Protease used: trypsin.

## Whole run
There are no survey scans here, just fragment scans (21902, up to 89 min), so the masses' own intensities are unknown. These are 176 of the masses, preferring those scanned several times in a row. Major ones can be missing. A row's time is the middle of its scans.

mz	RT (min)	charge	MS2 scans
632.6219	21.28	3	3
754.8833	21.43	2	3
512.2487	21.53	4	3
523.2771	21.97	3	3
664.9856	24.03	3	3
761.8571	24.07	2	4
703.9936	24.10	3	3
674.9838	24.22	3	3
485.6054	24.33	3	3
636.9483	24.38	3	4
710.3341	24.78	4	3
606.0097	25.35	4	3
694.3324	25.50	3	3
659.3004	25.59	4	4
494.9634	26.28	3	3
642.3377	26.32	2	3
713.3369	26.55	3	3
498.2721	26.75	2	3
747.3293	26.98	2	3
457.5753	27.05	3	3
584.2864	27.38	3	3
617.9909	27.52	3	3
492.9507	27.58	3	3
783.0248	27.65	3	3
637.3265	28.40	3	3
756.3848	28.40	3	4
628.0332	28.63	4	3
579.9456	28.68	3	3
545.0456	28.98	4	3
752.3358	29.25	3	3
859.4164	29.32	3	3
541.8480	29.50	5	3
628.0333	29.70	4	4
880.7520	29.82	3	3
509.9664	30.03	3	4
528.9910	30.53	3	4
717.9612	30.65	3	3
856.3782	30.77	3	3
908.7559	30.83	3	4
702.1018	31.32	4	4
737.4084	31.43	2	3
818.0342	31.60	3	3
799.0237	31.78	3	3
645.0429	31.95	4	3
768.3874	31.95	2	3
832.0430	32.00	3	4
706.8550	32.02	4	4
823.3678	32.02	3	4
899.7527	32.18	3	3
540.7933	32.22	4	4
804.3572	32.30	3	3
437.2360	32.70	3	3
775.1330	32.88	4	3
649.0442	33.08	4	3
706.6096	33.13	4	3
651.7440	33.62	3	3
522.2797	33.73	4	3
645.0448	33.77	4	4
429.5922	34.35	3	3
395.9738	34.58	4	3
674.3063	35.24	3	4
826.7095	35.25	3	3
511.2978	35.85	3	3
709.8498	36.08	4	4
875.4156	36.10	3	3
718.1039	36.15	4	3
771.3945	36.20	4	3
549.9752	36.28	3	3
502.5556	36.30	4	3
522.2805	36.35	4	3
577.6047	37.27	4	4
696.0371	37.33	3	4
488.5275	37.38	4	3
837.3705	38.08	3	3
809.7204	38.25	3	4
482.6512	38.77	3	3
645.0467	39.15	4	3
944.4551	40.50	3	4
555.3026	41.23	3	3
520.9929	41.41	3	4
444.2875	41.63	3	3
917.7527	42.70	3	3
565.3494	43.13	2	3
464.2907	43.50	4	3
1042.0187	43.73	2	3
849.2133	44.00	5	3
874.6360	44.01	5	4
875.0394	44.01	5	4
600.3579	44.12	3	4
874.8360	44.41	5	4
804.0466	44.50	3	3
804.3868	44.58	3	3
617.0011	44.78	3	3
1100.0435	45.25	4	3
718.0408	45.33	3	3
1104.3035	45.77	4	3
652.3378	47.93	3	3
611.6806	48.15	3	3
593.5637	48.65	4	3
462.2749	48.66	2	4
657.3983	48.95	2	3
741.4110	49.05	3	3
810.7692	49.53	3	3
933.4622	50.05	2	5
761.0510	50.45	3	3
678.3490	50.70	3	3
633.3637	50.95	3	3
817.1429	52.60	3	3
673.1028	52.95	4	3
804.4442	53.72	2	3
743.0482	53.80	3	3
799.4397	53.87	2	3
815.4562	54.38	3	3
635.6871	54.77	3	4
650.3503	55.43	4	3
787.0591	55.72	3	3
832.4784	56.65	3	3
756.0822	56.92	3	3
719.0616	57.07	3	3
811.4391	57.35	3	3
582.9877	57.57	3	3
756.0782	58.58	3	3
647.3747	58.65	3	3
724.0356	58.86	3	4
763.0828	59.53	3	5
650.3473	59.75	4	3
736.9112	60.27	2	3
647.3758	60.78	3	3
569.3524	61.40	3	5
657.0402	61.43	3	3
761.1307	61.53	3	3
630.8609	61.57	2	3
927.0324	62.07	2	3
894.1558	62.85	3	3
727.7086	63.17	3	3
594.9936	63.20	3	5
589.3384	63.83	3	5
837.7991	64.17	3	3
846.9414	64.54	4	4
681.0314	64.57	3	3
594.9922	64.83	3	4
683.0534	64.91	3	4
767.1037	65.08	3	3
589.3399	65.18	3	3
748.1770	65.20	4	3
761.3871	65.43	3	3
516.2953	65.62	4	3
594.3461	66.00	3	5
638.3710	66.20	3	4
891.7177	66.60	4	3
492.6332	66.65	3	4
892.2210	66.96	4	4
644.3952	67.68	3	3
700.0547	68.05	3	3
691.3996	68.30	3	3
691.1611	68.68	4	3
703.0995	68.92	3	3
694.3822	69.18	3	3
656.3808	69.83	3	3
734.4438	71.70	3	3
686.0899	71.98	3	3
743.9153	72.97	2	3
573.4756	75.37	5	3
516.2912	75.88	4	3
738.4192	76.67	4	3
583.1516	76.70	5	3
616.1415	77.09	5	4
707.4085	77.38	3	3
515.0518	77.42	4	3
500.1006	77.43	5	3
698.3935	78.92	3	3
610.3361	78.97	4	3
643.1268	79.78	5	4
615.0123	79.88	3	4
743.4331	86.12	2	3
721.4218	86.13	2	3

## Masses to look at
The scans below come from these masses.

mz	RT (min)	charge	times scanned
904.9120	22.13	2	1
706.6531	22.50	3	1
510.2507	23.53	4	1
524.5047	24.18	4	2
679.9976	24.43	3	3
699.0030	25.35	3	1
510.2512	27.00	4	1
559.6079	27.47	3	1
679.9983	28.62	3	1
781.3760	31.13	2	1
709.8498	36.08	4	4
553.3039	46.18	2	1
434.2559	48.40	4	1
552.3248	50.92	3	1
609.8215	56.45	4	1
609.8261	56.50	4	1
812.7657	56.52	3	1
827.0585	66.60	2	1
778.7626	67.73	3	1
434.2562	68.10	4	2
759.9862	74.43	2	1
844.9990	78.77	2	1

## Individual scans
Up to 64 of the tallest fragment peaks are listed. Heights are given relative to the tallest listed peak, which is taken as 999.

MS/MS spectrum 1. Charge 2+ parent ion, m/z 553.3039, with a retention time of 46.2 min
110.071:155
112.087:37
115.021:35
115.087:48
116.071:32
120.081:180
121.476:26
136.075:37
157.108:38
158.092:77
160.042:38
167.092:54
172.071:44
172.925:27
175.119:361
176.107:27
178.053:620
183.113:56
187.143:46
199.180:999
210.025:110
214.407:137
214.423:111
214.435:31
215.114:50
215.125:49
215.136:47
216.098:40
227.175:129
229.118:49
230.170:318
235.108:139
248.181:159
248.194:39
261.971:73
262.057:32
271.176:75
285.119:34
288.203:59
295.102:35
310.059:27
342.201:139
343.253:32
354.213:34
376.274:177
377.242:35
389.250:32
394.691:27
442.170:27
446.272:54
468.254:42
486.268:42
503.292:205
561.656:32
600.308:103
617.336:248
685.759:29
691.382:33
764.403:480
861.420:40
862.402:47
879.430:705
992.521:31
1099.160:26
Best hit: not identified

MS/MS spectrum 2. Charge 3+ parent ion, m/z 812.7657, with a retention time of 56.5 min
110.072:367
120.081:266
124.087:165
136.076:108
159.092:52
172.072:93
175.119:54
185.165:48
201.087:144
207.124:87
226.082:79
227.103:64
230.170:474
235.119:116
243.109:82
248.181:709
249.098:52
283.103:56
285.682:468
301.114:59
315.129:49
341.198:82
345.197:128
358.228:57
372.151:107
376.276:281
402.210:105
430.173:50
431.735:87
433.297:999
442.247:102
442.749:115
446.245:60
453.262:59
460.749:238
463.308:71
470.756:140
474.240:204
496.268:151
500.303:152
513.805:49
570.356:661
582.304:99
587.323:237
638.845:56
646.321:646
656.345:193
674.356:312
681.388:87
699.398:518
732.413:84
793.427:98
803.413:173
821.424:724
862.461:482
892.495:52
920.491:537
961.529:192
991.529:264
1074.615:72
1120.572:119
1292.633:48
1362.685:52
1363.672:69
Best hit: (tmt)-DEISFVAENGALVYEHGK(tmt)
Confidence: almost certain
Identified fragments: y2 = 433.297, b5 = 821.424, y3 = 570.356, b6 = 920.491, y4 = 699.398, y5 = 862.461, whole tag = 230.170, y3^2 = 285.682, imm. H = 110.072, b4 = 674.356, y1 = 376.276, imm. F = 120.081, b7 = 991.529, b3 = 587.323, b2 = 474.240, b4-H2O = 656.345, y6 = 961.529, b5-H2O = 803.413, internal-AE = 201.087, b1 = 345.197, b8 = 1120.572, imm. Y = 136.076, internal-AENG = 372.151, a5 = 793.427, internal-NG = 172.072, y5^2 = 431.735, y4-H2O = 681.388, y4-H2O^2 = 341.198, internal-NGA = 243.109, y7 = 1074.615, a2 = 446.245, internal-ENG = 301.114, internal-ENG-H2O = 283.103, a6 = 892.495, b11 = 1362.685, internal-YEH = 430.173, internal-AEN = 315.129

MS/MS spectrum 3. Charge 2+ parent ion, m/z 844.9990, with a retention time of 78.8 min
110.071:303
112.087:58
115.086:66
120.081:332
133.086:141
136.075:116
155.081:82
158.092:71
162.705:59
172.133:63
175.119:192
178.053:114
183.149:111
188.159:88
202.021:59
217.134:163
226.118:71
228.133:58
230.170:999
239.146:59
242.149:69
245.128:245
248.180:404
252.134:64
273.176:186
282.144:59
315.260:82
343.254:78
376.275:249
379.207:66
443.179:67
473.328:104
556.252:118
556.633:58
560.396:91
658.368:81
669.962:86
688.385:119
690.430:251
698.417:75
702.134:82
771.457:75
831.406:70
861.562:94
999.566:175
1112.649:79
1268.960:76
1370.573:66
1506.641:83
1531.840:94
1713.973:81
Best hit: (tmt)-LGGNSLLDLVVFGR
Confidence: almost certain
Identified fragments: whole tag = 230.170, imm. F = 120.081, y6 = 690.430, y1 = 175.119, b8 = 999.566, a1 = 315.260, b5 = 658.368, b9 = 1112.649, b1 = 343.254, b6 = 771.457, y1-NH3 = 158.092, y3 = 379.207, imm. R-NH3 = 112.087

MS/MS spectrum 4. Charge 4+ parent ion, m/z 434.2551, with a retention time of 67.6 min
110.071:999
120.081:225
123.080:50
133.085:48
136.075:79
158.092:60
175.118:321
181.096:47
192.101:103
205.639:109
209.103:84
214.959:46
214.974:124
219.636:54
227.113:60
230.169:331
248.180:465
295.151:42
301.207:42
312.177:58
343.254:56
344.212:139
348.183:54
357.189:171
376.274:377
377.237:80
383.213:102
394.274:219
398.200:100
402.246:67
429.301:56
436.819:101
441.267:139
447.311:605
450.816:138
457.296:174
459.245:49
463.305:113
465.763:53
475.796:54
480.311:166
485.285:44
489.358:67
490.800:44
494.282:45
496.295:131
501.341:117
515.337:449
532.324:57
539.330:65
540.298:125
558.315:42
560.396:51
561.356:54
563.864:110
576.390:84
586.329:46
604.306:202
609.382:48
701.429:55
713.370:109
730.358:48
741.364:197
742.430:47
Best hit: (tmt)-AHGGENIHIISK(tmt)
Confidence: highly likely
Identified fragments: imm. H = 110.071, y1 = 376.274, whole tag = 230.169, y2 = 463.305, b6^2 = 398.200, y3 = 576.390, b2^2 = 219.636, b1 = 301.207

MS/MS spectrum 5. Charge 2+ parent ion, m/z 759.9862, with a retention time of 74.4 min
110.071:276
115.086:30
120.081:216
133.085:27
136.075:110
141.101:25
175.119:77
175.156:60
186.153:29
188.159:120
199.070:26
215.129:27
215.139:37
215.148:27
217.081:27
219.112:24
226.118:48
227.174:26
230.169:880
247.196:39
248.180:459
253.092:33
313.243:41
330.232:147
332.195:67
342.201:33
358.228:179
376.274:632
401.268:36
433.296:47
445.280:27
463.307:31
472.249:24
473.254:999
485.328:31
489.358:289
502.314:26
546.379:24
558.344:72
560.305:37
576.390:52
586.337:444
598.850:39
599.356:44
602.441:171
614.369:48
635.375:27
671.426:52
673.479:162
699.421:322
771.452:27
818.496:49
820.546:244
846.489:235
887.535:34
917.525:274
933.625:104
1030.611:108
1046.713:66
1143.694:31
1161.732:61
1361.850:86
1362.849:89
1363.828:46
Best hit: (tmt)-QDIIFAILK(tmt)
Confidence: almost certain
Identified fragments: b2 = 473.254, whole tag = 230.169, y1 = 376.274, b3 = 586.337, b4 = 699.421, y2 = 489.358, b6 = 917.525, y5 = 820.546, b5 = 846.489, imm. F = 120.081, b1 = 358.228, y3 = 602.441, y4 = 673.479, a1 = 330.232, b7 = 1030.611, y6 = 933.625, a3 = 558.344, internal-IFA = 332.195, y7 = 1046.713, y8 = 1161.732, a4 = 671.426, a5 = 818.496, internal-DII = 342.201, b8 = 1143.694, internal-IIFA = 445.280, internal-II = 227.174, internal-FA = 219.112

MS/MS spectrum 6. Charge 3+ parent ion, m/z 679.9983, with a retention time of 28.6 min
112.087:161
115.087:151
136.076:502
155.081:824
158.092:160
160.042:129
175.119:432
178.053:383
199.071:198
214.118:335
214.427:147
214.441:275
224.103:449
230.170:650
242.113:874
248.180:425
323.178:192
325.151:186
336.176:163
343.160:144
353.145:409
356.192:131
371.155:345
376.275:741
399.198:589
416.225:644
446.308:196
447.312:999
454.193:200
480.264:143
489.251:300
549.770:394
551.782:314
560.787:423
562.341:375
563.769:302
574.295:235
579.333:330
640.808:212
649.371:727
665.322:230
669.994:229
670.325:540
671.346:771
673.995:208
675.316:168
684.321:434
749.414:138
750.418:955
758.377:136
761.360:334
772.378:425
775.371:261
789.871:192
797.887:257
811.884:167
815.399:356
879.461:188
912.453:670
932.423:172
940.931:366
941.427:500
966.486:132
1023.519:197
Best hit: (tmt)-SGDRSGYSSPGSPGTPGSR
Confidence: almost certain
Identified fragments: internal-SPG = 242.113, y7 = 671.346, y10 = 912.453, whole tag = 230.170, y4 = 416.225, y4-NH3 = 399.198, imm. Y = 136.076, internal-SPG-H2O = 224.103, b12^2 = 684.321, y1 = 175.119, b6-NH3 = 772.378, y9 = 815.399, b14^2 = 761.360, b9^2 = 563.769, b3 = 489.251, y16^2 = 775.371, y6 = 574.295, b11^2 = 640.808, prec-H2O^3 = 673.995, b4^2 = 323.178, b12-H2O^2 = 675.316, b15^2 = 811.884, y7^2 = 336.176, imm. R-NH3 = 112.087, y1-NH3 = 158.092, internal-SPGT = 343.160, y8 = 758.377

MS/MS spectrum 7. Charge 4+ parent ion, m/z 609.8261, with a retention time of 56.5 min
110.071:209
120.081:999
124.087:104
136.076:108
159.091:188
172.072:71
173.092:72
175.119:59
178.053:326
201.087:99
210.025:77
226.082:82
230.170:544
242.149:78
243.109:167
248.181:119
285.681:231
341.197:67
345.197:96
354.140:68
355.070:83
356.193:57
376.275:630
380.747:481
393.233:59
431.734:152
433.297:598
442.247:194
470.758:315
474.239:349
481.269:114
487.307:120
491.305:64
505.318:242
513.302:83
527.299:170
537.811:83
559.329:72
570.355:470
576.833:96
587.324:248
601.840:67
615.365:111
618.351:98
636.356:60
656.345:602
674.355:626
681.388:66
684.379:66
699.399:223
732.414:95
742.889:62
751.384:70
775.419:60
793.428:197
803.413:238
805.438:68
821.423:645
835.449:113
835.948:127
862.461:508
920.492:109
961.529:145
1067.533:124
The same neutral mass as scan 2, in a different charge state and at about the same time. Shared peaks include that scan's y1, y2, y3, y3^2, y4, y5, y5^2 and y6.
Best hit: (tmt)-DEISFVAENGALVYEHGK(tmt)
Confidence: almost certain
Identified fragments: imm. F = 120.081, b5 = 821.423, y1 = 376.275, b4 = 674.355, b4-H2O = 656.345, y2 = 433.297, whole tag = 230.170, y5 = 862.461, y3 = 570.355, b2 = 474.239, b3 = 587.324, b5-H2O = 803.413, y3^2 = 285.681, y4 = 699.399, imm. H = 110.071, a5 = 793.428, internal-NGA = 243.109, y5^2 = 431.734, y6 = 961.529, y6^2 = 481.269, b6 = 920.492, imm. Y = 136.076, internal-AE = 201.087, b1 = 345.197, y7^2 = 537.811, internal-GAL = 242.149, a3 = 559.329, internal-AE-CO = 173.092, internal-NG = 172.072, y4-H2O^2 = 341.197, y9^2 = 601.840, y4-H2O = 681.388, internal-NGAL = 356.193

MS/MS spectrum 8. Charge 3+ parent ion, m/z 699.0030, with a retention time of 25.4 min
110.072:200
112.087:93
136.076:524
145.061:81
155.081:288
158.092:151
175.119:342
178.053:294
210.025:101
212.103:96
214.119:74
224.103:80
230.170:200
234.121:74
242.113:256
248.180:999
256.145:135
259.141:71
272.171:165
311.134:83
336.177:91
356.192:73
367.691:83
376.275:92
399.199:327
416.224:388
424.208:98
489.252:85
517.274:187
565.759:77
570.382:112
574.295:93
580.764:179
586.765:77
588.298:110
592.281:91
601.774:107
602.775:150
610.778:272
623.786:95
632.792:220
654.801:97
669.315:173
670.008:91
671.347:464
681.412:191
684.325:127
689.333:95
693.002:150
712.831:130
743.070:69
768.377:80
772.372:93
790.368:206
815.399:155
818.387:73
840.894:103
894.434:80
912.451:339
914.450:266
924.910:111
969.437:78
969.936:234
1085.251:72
Best hit: no reliable match

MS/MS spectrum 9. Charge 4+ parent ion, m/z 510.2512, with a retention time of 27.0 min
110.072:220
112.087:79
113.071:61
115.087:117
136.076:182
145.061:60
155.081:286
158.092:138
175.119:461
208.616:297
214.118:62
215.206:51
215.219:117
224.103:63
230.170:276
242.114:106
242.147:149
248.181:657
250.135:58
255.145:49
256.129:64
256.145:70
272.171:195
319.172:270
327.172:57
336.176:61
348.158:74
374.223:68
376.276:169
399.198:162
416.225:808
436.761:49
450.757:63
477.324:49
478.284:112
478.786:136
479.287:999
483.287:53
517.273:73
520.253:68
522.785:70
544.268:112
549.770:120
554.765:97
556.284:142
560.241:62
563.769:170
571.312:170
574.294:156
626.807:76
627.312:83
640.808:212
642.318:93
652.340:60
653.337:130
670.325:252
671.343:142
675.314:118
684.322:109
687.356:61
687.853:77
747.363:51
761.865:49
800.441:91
Same neutral mass as scan 6, in a different charge state, but 2 min earlier. Recurring here: that scan's b9^2, b11^2, b12^2, y1, y4, y6, y7 and y7^2.
Best hit: (tmt)-SGDRSGYSSPGSPGTPGSR
Confidence: almost certain
Identified fragments: y4 = 416.225, y1 = 175.119, y4^2 = 208.616, internal-PG = 155.081, whole tag = 230.170, y3 = 319.172, b11^2 = 640.808, imm. Y = 136.076, b9^2 = 563.769, y4-NH3 = 399.198, y6 = 574.294, y7 = 671.343, y6-H2O = 556.284, y1-NH3 = 158.092, y7-H2O = 653.337, b12-H2O^2 = 675.314, b12^2 = 684.322, internal-SPG = 242.114, b9-H2O^2 = 554.765, imm. R-NH3 = 112.087, y5 = 517.273, b2 = 374.223, b8^2 = 520.253, internal-PGT = 256.129, internal-SPG-H2O = 224.103, y7^2 = 336.176, internal-SG = 145.061, y5-H2O^2 = 250.135, y7-H2O^2 = 327.172

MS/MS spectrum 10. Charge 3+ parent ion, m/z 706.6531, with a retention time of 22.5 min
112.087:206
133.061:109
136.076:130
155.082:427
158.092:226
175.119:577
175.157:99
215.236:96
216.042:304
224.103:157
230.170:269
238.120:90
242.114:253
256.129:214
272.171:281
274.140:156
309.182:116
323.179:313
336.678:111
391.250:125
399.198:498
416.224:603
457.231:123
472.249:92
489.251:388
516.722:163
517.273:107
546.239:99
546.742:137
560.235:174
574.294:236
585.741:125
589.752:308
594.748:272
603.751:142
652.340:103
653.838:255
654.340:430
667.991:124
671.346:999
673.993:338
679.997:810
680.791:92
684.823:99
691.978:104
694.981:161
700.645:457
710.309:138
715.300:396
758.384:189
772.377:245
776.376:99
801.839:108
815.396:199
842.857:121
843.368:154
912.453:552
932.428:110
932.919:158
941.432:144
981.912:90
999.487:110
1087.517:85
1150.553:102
Against scan 9, this peptide measures about 79.96 Da heavier. Shared peaks include that scan's y1, y4, y5, y6 and y7. Moved by the same mass, divided by the ion's charge: scan 9's b8^2 to 560.235, b9^2 to 603.751, b11^2 to 680.791.
Best hit: (tmt)-SGDRSGY(ph)SSPGSPGTPGSR
Confidence: almost certain
Identified fragments: y7 = 671.346, y4 = 416.224, y1 = 175.119, y10 = 912.453, y4-NH3 = 399.198, prec-H2O^3 = 700.645, internal-PG = 155.082, b12-H2O^2 = 715.300, b3 = 489.251, prec-H3PO4^3 = 673.993, b4^2 = 323.179, imm. Y(ph) = 216.042, b9-H2O^2 = 594.748, whole tag = 230.170, internal-SPG = 242.114, b6-NH3 = 772.377, y6 = 574.294, y1-NH3 = 158.092, internal-PGT = 256.129, imm. R-NH3 = 112.087, y9 = 815.396, y8 = 758.384, b8^2 = 560.235, b7^2 = 516.722, internal-SPG-H2O = 224.103, b9^2 = 603.751, imm. Y = 136.076, b15-H2O^2 = 842.857, y11 = 999.487, y5 = 517.273, b11^2 = 680.791, internal-PGT-H2O = 238.120

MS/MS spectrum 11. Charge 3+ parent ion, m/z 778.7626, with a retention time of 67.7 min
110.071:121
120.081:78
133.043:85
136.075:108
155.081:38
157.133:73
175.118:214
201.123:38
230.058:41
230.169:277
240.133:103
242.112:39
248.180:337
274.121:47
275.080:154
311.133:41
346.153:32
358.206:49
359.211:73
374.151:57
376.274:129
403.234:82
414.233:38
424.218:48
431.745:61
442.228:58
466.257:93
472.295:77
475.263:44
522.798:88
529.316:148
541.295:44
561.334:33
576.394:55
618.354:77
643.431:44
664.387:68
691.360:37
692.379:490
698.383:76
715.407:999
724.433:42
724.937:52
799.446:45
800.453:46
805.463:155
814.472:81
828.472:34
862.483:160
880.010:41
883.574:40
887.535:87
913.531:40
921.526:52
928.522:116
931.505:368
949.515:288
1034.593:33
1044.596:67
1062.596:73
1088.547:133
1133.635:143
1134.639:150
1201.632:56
Best hit: (tmt)-ELGYLGSLAIC(cam)NVPGSSLVR
Confidence: almost certain
Identified fragments: y7 = 715.407, b4 = 692.379, b7-H2O = 931.505, b7 = 949.515, whole tag = 230.169, y1 = 175.118, b6 = 862.483, b5 = 805.463, internal-C(cam)N = 275.080, b9 isotope = 1134.639, b3 = 529.316, b9 = 1133.635, y10 = 1088.547, y9 = 928.522, imm. Y = 136.075, imm. C(cam) = 133.043, y8 = 814.472, y6 = 618.354, b2 = 472.295, y7-NH3 = 698.383, b8 = 1062.596, b1 = 359.211, a4 = 664.387, b8-H2O = 1044.596, internal-PGSSL = 442.228, internal-C(cam)NV = 374.151, y11 = 1201.632, a7 = 921.526, y7^2 = 358.206, internal-IC(cam) = 274.121, internal-PGSSLV = 541.295, internal-PGS = 242.112, internal-SL = 201.123, internal-PG = 155.081, y5 = 561.334

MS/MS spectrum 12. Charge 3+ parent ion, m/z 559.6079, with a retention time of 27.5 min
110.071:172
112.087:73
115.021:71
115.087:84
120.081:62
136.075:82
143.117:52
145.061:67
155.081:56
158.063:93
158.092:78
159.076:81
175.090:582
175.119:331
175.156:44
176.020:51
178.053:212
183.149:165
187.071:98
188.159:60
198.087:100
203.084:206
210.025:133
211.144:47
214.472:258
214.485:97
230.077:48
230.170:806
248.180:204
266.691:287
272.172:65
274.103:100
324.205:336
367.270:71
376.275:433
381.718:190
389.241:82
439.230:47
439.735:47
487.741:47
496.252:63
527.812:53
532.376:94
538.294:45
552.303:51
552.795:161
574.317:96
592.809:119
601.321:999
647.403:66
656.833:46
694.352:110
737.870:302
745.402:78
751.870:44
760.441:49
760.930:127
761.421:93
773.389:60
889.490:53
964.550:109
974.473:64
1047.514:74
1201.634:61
Best hit: unidentified

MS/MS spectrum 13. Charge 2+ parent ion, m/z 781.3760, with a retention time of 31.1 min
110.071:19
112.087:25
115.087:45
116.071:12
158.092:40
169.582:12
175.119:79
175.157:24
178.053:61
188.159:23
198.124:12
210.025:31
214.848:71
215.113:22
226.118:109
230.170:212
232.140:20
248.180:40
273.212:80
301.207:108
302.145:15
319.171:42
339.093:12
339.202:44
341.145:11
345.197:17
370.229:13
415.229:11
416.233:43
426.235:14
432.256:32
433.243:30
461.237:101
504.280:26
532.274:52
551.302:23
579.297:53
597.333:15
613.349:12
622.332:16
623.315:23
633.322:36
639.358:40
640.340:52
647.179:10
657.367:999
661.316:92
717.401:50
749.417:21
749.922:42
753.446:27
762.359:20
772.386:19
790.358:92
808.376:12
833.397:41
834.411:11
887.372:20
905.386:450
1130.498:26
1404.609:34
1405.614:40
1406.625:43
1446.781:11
Best hit: (tmt)-AC(cam)AEEDPQLSGR
Confidence: almost certain
Identified fragments: y6 = 657.367, b6 = 905.386, whole tag = 230.170, internal-PQ = 226.118, b1 = 301.207, b2 = 461.237, b4 = 661.316, b5 = 790.358, a1 = 273.212, y1 = 175.119, y6-NH3 = 640.340, b3 = 532.274, internal-PQL = 339.202, y3 = 319.171, y6-H2O = 639.358, y1-NH3 = 158.092, a4 = 633.322, y4 = 432.256, a2 = 433.243, a3 = 504.280, b8 = 1130.498, imm. R-NH3 = 112.087, y2-NH3 = 215.113, y2 = 232.140, a5 = 762.359, b6-H2O = 887.372, y7 = 772.386, y3-NH3 = 302.145, internal-PQLS = 426.235, internal-PQ-CO = 198.124, internal-DPQ = 341.145, y4-NH3 = 415.229

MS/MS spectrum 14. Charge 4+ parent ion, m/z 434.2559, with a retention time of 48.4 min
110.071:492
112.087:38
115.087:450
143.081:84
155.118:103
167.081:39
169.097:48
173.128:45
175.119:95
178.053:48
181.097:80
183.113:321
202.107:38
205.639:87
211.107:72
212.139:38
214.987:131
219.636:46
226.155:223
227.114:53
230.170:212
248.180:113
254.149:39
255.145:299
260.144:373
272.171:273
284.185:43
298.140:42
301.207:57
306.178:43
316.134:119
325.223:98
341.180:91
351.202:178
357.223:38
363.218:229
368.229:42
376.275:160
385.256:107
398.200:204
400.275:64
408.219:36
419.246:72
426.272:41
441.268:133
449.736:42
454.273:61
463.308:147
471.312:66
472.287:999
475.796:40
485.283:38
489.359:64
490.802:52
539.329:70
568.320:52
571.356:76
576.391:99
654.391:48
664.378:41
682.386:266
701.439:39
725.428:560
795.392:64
Same precursor as scan 4, but 19 min earlier. The peaks in common include scan 4's b1, b2^2, b6^2, y1, y2 and y3.
Best hit: (tmt)-AHGGENIHIISK(tmt)
Confidence: almost certain
Identified fragments: imm. H = 110.071, whole tag = 230.170, b6^2 = 398.200, y1 = 376.275, y2 = 463.308, y3 = 576.391, b5^2 = 341.180, b6 = 795.392, b1 = 301.207, b2^2 = 219.636

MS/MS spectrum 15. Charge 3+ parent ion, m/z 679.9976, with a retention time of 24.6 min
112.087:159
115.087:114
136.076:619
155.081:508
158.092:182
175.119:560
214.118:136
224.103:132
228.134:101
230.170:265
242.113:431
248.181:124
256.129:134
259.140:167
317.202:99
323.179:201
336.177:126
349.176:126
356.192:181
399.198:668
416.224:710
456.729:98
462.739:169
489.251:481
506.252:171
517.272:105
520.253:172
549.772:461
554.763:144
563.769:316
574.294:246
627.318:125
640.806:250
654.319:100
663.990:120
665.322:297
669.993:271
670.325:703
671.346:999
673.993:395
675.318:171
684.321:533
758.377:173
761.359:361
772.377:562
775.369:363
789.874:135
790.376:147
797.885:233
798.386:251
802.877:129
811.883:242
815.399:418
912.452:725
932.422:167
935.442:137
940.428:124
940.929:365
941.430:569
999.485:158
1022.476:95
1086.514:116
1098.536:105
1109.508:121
Same precursor as scan 6, but 4 min earlier. Shared peaks include scan 6's y4, y6, y7, y7^2, y8, y9, y10 and y16^2.
Best hit: (tmt)-SGDRSGYSSPGSPGTPGSR
Confidence: almost certain
Identified fragments: y7 = 671.346, y10 = 912.452, y4 = 416.224, y4-NH3 = 399.198, imm. Y = 136.076, b6-NH3 = 772.377, y1 = 175.119, b12^2 = 684.321, internal-PG = 155.081, b3 = 489.251, internal-SPG = 242.113, y9 = 815.399, prec-H2O^3 = 673.993, y16^2 = 775.369, b14^2 = 761.359, b9^2 = 563.769, whole tag = 230.170, b11^2 = 640.806, y6 = 574.294, b15^2 = 811.883, b4^2 = 323.179, y1-NH3 = 158.092, y8 = 758.377, b8^2 = 520.253, b12-H2O^2 = 675.318, y5^2 = 259.140, imm. R-NH3 = 112.087, y11 = 999.485, b9-H2O^2 = 554.763, b7-NH3 = 935.442, internal-PGT = 256.129, internal-SPG-H2O = 224.103, b15-H2O^2 = 802.877, y7^2 = 336.177, b9-NH3 = 1109.508, y12 = 1086.514, y5 = 517.272, y7-NH3 = 654.319, b1 = 317.202, y10^2 = 456.729, b8-NH3 = 1022.476

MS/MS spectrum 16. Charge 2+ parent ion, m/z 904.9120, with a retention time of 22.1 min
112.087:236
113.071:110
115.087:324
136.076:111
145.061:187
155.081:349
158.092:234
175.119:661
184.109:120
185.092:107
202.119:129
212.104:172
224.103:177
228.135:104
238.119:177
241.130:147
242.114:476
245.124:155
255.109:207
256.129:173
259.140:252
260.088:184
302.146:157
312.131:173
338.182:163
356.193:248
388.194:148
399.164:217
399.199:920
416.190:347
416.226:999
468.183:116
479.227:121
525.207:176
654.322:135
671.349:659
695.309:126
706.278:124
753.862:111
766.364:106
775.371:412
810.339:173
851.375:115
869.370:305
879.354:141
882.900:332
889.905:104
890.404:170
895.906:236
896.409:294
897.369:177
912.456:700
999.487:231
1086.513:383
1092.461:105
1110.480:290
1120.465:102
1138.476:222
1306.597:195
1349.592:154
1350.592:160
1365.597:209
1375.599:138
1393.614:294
Compared with scan 15, the neutral mass is about 229.16 Da lighter. Recurring here: scan 15's y1, y4, y7, y10, y11, y12 and y16^2. Shifted by that mass: scan 15's b3 to 260.088.
Best hit: SGDRSGYSSPGSPGTPGSR
Confidence: almost certain
Identified fragments: y4 = 416.226, y4-NH3 = 399.199, y10 = 912.456, y1 = 175.119, y7 = 671.349, internal-SPG = 242.114, y16^2 = 775.371, y12 = 1086.513, internal-PG = 155.081, b4 = 416.190, a9 = 869.370, prec-H2O^2 isotope = 896.409, a12 = 1110.480, imm. R-NH3 = 112.087, prec-H2O^2 = 895.906, y1-NH3 = 158.092, y11 = 999.487, b12 = 1138.476, b4-NH3 = 399.164, y14 = 1306.597, b2 = 145.061, b3 = 260.088, internal-PGT-H2O = 238.119, b9 = 897.369, internal-SPG-H2O = 224.103, internal-PGT = 256.129, b8 = 810.339, y3-NH3 = 302.146, y2-NH3 = 245.124, a4 = 388.194, b9-H2O = 879.354, b15-H2O = 1375.599, y7-NH3 = 654.322, b7-NH3 = 706.278, imm. Y = 136.076, internal-SP = 185.092, y16-H2O^2 = 766.364, b12-H2O = 1120.465

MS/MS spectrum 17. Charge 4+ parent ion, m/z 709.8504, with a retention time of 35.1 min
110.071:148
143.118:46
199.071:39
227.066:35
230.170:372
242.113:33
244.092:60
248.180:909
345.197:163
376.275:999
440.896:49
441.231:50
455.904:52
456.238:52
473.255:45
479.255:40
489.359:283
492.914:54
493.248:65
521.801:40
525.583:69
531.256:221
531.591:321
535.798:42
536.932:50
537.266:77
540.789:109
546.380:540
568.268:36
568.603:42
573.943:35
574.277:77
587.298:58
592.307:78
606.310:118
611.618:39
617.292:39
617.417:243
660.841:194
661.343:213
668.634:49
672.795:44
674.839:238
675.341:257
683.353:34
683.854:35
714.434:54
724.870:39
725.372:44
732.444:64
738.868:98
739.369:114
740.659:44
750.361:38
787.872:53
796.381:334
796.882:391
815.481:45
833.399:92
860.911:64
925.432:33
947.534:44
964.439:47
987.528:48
Best hit: no confident match

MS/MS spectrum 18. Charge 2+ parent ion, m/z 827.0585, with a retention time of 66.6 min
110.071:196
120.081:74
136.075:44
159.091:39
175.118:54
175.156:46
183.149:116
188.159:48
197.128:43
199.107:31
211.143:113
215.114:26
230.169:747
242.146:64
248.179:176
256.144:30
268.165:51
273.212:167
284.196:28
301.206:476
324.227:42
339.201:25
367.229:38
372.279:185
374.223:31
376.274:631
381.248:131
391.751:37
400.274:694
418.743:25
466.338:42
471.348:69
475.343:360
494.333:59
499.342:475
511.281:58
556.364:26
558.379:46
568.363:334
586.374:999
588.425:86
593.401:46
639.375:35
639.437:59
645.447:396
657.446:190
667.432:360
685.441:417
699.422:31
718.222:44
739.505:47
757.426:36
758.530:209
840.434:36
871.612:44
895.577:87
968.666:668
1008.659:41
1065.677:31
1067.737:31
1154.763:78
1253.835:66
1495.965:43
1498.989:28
Best hit: (tmt)-AVVSVPIIGIVK(tmt)
Confidence: almost certain
Identified fragments: b4 = 586.374, whole tag = 230.169, b2 = 400.274, y7 = 968.666, y1 = 376.274, b1 = 301.206, b3 = 499.342, b5 = 685.441, y4 = 645.447, b5-H2O = 667.432, y2 = 475.343, b4-H2O = 568.363, y5 = 758.530, a5 = 657.446, a2 = 372.279, a1 = 273.212, internal-PIIG = 381.248, internal-PI-CO = 183.149, internal-PI = 211.143, b7 = 895.577, y3 = 588.425, y9 = 1154.763, a3 = 471.348, y10 = 1253.835, internal-PIIGI = 494.333, internal-PIIGIV = 593.401, a4 = 558.379, y6 = 871.612, internal-VP = 197.128, internal-PII = 324.227, b8 = 1008.659, b9 = 1065.677, y8 = 1067.737, internal-IIG = 284.196

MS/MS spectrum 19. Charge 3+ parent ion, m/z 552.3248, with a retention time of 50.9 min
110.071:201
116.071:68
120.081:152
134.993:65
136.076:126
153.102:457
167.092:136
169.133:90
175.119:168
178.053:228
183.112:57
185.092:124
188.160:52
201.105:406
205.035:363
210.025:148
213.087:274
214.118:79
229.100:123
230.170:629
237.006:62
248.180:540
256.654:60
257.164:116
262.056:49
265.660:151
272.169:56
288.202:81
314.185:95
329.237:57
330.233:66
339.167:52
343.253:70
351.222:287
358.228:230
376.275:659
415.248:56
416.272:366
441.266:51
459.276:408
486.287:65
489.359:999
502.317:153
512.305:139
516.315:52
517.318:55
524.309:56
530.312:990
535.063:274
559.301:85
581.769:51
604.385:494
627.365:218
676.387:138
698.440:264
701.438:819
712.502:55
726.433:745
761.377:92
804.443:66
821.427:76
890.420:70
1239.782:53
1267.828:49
Best hit: (tmt)-QTAPVPMPDLK(tmt)
Confidence: almost certain
Identified fragments: y2 = 489.359, b3 = 530.312, y4 = 701.438, b5 = 726.433, y1 = 376.275, whole tag = 230.170, y3 = 604.385, b2 = 459.276, internal-PM-CO = 201.105, y4^2 = 351.222, internal-PD = 213.087, a5 = 698.440, b1 = 358.228, b4 = 627.365, a3 = 502.317, b3-H2O = 512.305, internal-PD-CO = 185.092, internal-PM = 229.100, a1 = 330.233, b2-H2O = 441.266

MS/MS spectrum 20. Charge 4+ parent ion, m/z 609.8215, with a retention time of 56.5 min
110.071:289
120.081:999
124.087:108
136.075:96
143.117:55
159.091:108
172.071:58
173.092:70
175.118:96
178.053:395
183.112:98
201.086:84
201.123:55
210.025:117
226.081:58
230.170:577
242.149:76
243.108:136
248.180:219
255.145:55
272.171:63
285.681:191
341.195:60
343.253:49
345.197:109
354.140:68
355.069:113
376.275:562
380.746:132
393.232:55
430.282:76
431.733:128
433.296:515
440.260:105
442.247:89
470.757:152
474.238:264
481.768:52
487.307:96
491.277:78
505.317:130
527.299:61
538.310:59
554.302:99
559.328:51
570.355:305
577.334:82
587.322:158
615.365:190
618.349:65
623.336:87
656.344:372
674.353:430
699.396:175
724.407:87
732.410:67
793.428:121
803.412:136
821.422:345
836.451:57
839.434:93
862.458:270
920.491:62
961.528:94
The same neutral mass as scan 2, at another charge and at about the same time. Recurring here: that scan's y1, y2, y3, y3^2, y4, y5, y5^2 and y6.
Best hit: (tmt)-DEISFVAENGALVYEHGK(tmt)
Confidence: highly likely
Identified fragments: imm. F = 120.081, whole tag = 230.170, y1 = 376.275, y2 = 433.296, b4 = 674.353, b4-H2O = 656.344, b5 = 821.422, y3 = 570.355, imm. H = 110.071, y5 = 862.458, b2 = 474.238, y3^2 = 285.681, y4 = 699.396, b3 = 587.322, internal-NGA = 243.108, b5-H2O = 803.412, y5^2 = 431.733, a5 = 793.428, b1 = 345.197, internal-IS-H2O = 183.112, imm. Y = 136.075, y6 = 961.528, internal-AE = 201.086, internal-GAL = 242.149, internal-AE-CO = 173.092, b6 = 920.491, y4-H2O^2 = 341.195, internal-NG = 172.071, internal-IS = 201.123, a3 = 559.328

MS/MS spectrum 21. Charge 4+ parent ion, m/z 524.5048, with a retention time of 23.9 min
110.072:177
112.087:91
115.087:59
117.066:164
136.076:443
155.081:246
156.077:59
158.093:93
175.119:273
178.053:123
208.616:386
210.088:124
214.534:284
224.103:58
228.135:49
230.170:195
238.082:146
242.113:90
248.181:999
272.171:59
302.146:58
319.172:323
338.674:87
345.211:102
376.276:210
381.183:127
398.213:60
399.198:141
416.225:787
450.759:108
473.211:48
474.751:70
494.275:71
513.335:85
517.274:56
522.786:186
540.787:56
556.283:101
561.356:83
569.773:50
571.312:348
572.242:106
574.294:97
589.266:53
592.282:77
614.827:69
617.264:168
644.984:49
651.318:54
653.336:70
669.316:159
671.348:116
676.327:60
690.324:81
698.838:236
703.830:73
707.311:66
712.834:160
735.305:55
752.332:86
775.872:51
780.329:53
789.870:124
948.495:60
Best hit: (tmt)-SGD(cam)RSGYSSPGSPGTPGSR
Confidence: less likely
Identified fragments: y4 = 416.225, imm. Y = 136.076, y4^2 = 208.616, y3 = 319.172, y1 = 175.119, whole tag = 230.170, b12^2 = 712.834, b11^2 = 669.316, y4-NH3 = 399.198, b14^2 = 789.870, y7 = 671.348, y6-H2O = 556.283, y6 = 574.294, y1-NH3 = 158.093, imm. R-NH3 = 112.087, internal-SPG = 242.113, b9^2 = 592.282, b12-H2O^2 = 703.830, y7-H2O = 653.336, y4-H2O = 398.213, y3-NH3 = 302.146, internal-SPG-H2O = 224.103, y5 = 517.274, internal-GD(cam)RS = 473.211

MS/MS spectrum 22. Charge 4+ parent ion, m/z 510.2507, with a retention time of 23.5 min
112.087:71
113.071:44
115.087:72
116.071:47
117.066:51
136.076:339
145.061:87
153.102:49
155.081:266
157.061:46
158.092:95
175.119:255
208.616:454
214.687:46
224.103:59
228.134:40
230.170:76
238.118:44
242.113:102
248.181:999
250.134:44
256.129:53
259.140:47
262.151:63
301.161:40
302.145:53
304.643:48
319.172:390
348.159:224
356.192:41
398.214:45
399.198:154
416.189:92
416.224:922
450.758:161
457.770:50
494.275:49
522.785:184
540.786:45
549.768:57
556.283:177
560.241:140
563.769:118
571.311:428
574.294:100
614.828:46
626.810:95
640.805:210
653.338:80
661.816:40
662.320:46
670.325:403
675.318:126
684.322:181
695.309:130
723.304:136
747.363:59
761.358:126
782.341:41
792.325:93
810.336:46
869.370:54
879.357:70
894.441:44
The same neutral mass as scan 6, in a different charge state, but 5 min earlier. Shared peaks include that scan's b9^2, b11^2, b12^2, b14^2, y1, y4 and y6.
Best hit: (tmt)-SGDRSGYSSPGSPGTPGSR
Confidence: almost certain
Identified fragments: y4 = 416.224, y4^2 = 208.616, y3 = 319.172, imm. Y = 136.076, internal-PG = 155.081, y1 = 175.119, b11^2 = 640.805, b12^2 = 684.322, y6-H2O = 556.283, y4-NH3 = 399.198, b14^2 = 761.358, b12-H2O^2 = 675.318, b9^2 = 563.769, internal-SPG = 242.113, y6 = 574.294, y1-NH3 = 158.092, internal-GDRS = 416.189, internal-SG = 145.061, y7-H2O = 653.338, whole tag = 230.170, imm. R-NH3 = 112.087, y2 = 262.151, internal-SPG-H2O = 224.103, y3-NH3 = 302.145, internal-PGT = 256.129, internal-SG-CO = 117.066, y5^2 = 259.140, y4-H2O = 398.214, y10-H2O = 894.441, y5-H2O^2 = 250.134, internal-PGT-H2O = 238.118, y3-H2O = 301.161

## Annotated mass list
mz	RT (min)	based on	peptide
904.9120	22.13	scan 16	SGDRSGYSSPGSPGTPGSR
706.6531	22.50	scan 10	(tmt)-SGDRSGY(ph)SSPGSPGTPGSR
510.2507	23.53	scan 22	(tmt)-SGDRSGYSSPGSPGTPGSR
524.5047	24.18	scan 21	(tmt)-SGD(cam)RSGYSSPGSPGTPGSR (only a guess)
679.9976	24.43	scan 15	(tmt)-SGDRSGYSSPGSPGTPGSR
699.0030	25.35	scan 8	unlabelled
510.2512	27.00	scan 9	(tmt)-SGDRSGYSSPGSPGTPGSR
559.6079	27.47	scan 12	unlabelled
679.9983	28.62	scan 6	(tmt)-SGDRSGYSSPGSPGTPGSR
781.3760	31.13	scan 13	(tmt)-AC(cam)AEEDPQLSGR
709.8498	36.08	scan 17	unlabelled
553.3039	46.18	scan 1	unlabelled
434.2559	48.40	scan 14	(tmt)-AHGGENIHIISK(tmt)
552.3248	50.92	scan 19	(tmt)-QTAPVPMPDLK(tmt)
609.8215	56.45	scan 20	(tmt)-DEISFVAENGALVYEHGK(tmt)
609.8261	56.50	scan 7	(tmt)-DEISFVAENGALVYEHGK(tmt)
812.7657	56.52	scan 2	(tmt)-DEISFVAENGALVYEHGK(tmt)
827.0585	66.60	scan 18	(tmt)-AVVSVPIIGIVK(tmt)
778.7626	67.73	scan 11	(tmt)-ELGYLGSLAIC(cam)NVPGSSLVR
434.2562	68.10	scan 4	(tmt)-AHGGENIHIISK(tmt)
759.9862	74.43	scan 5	(tmt)-QDIIFAILK(tmt)
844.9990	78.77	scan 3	(tmt)-LGGNSLLDLVVFGR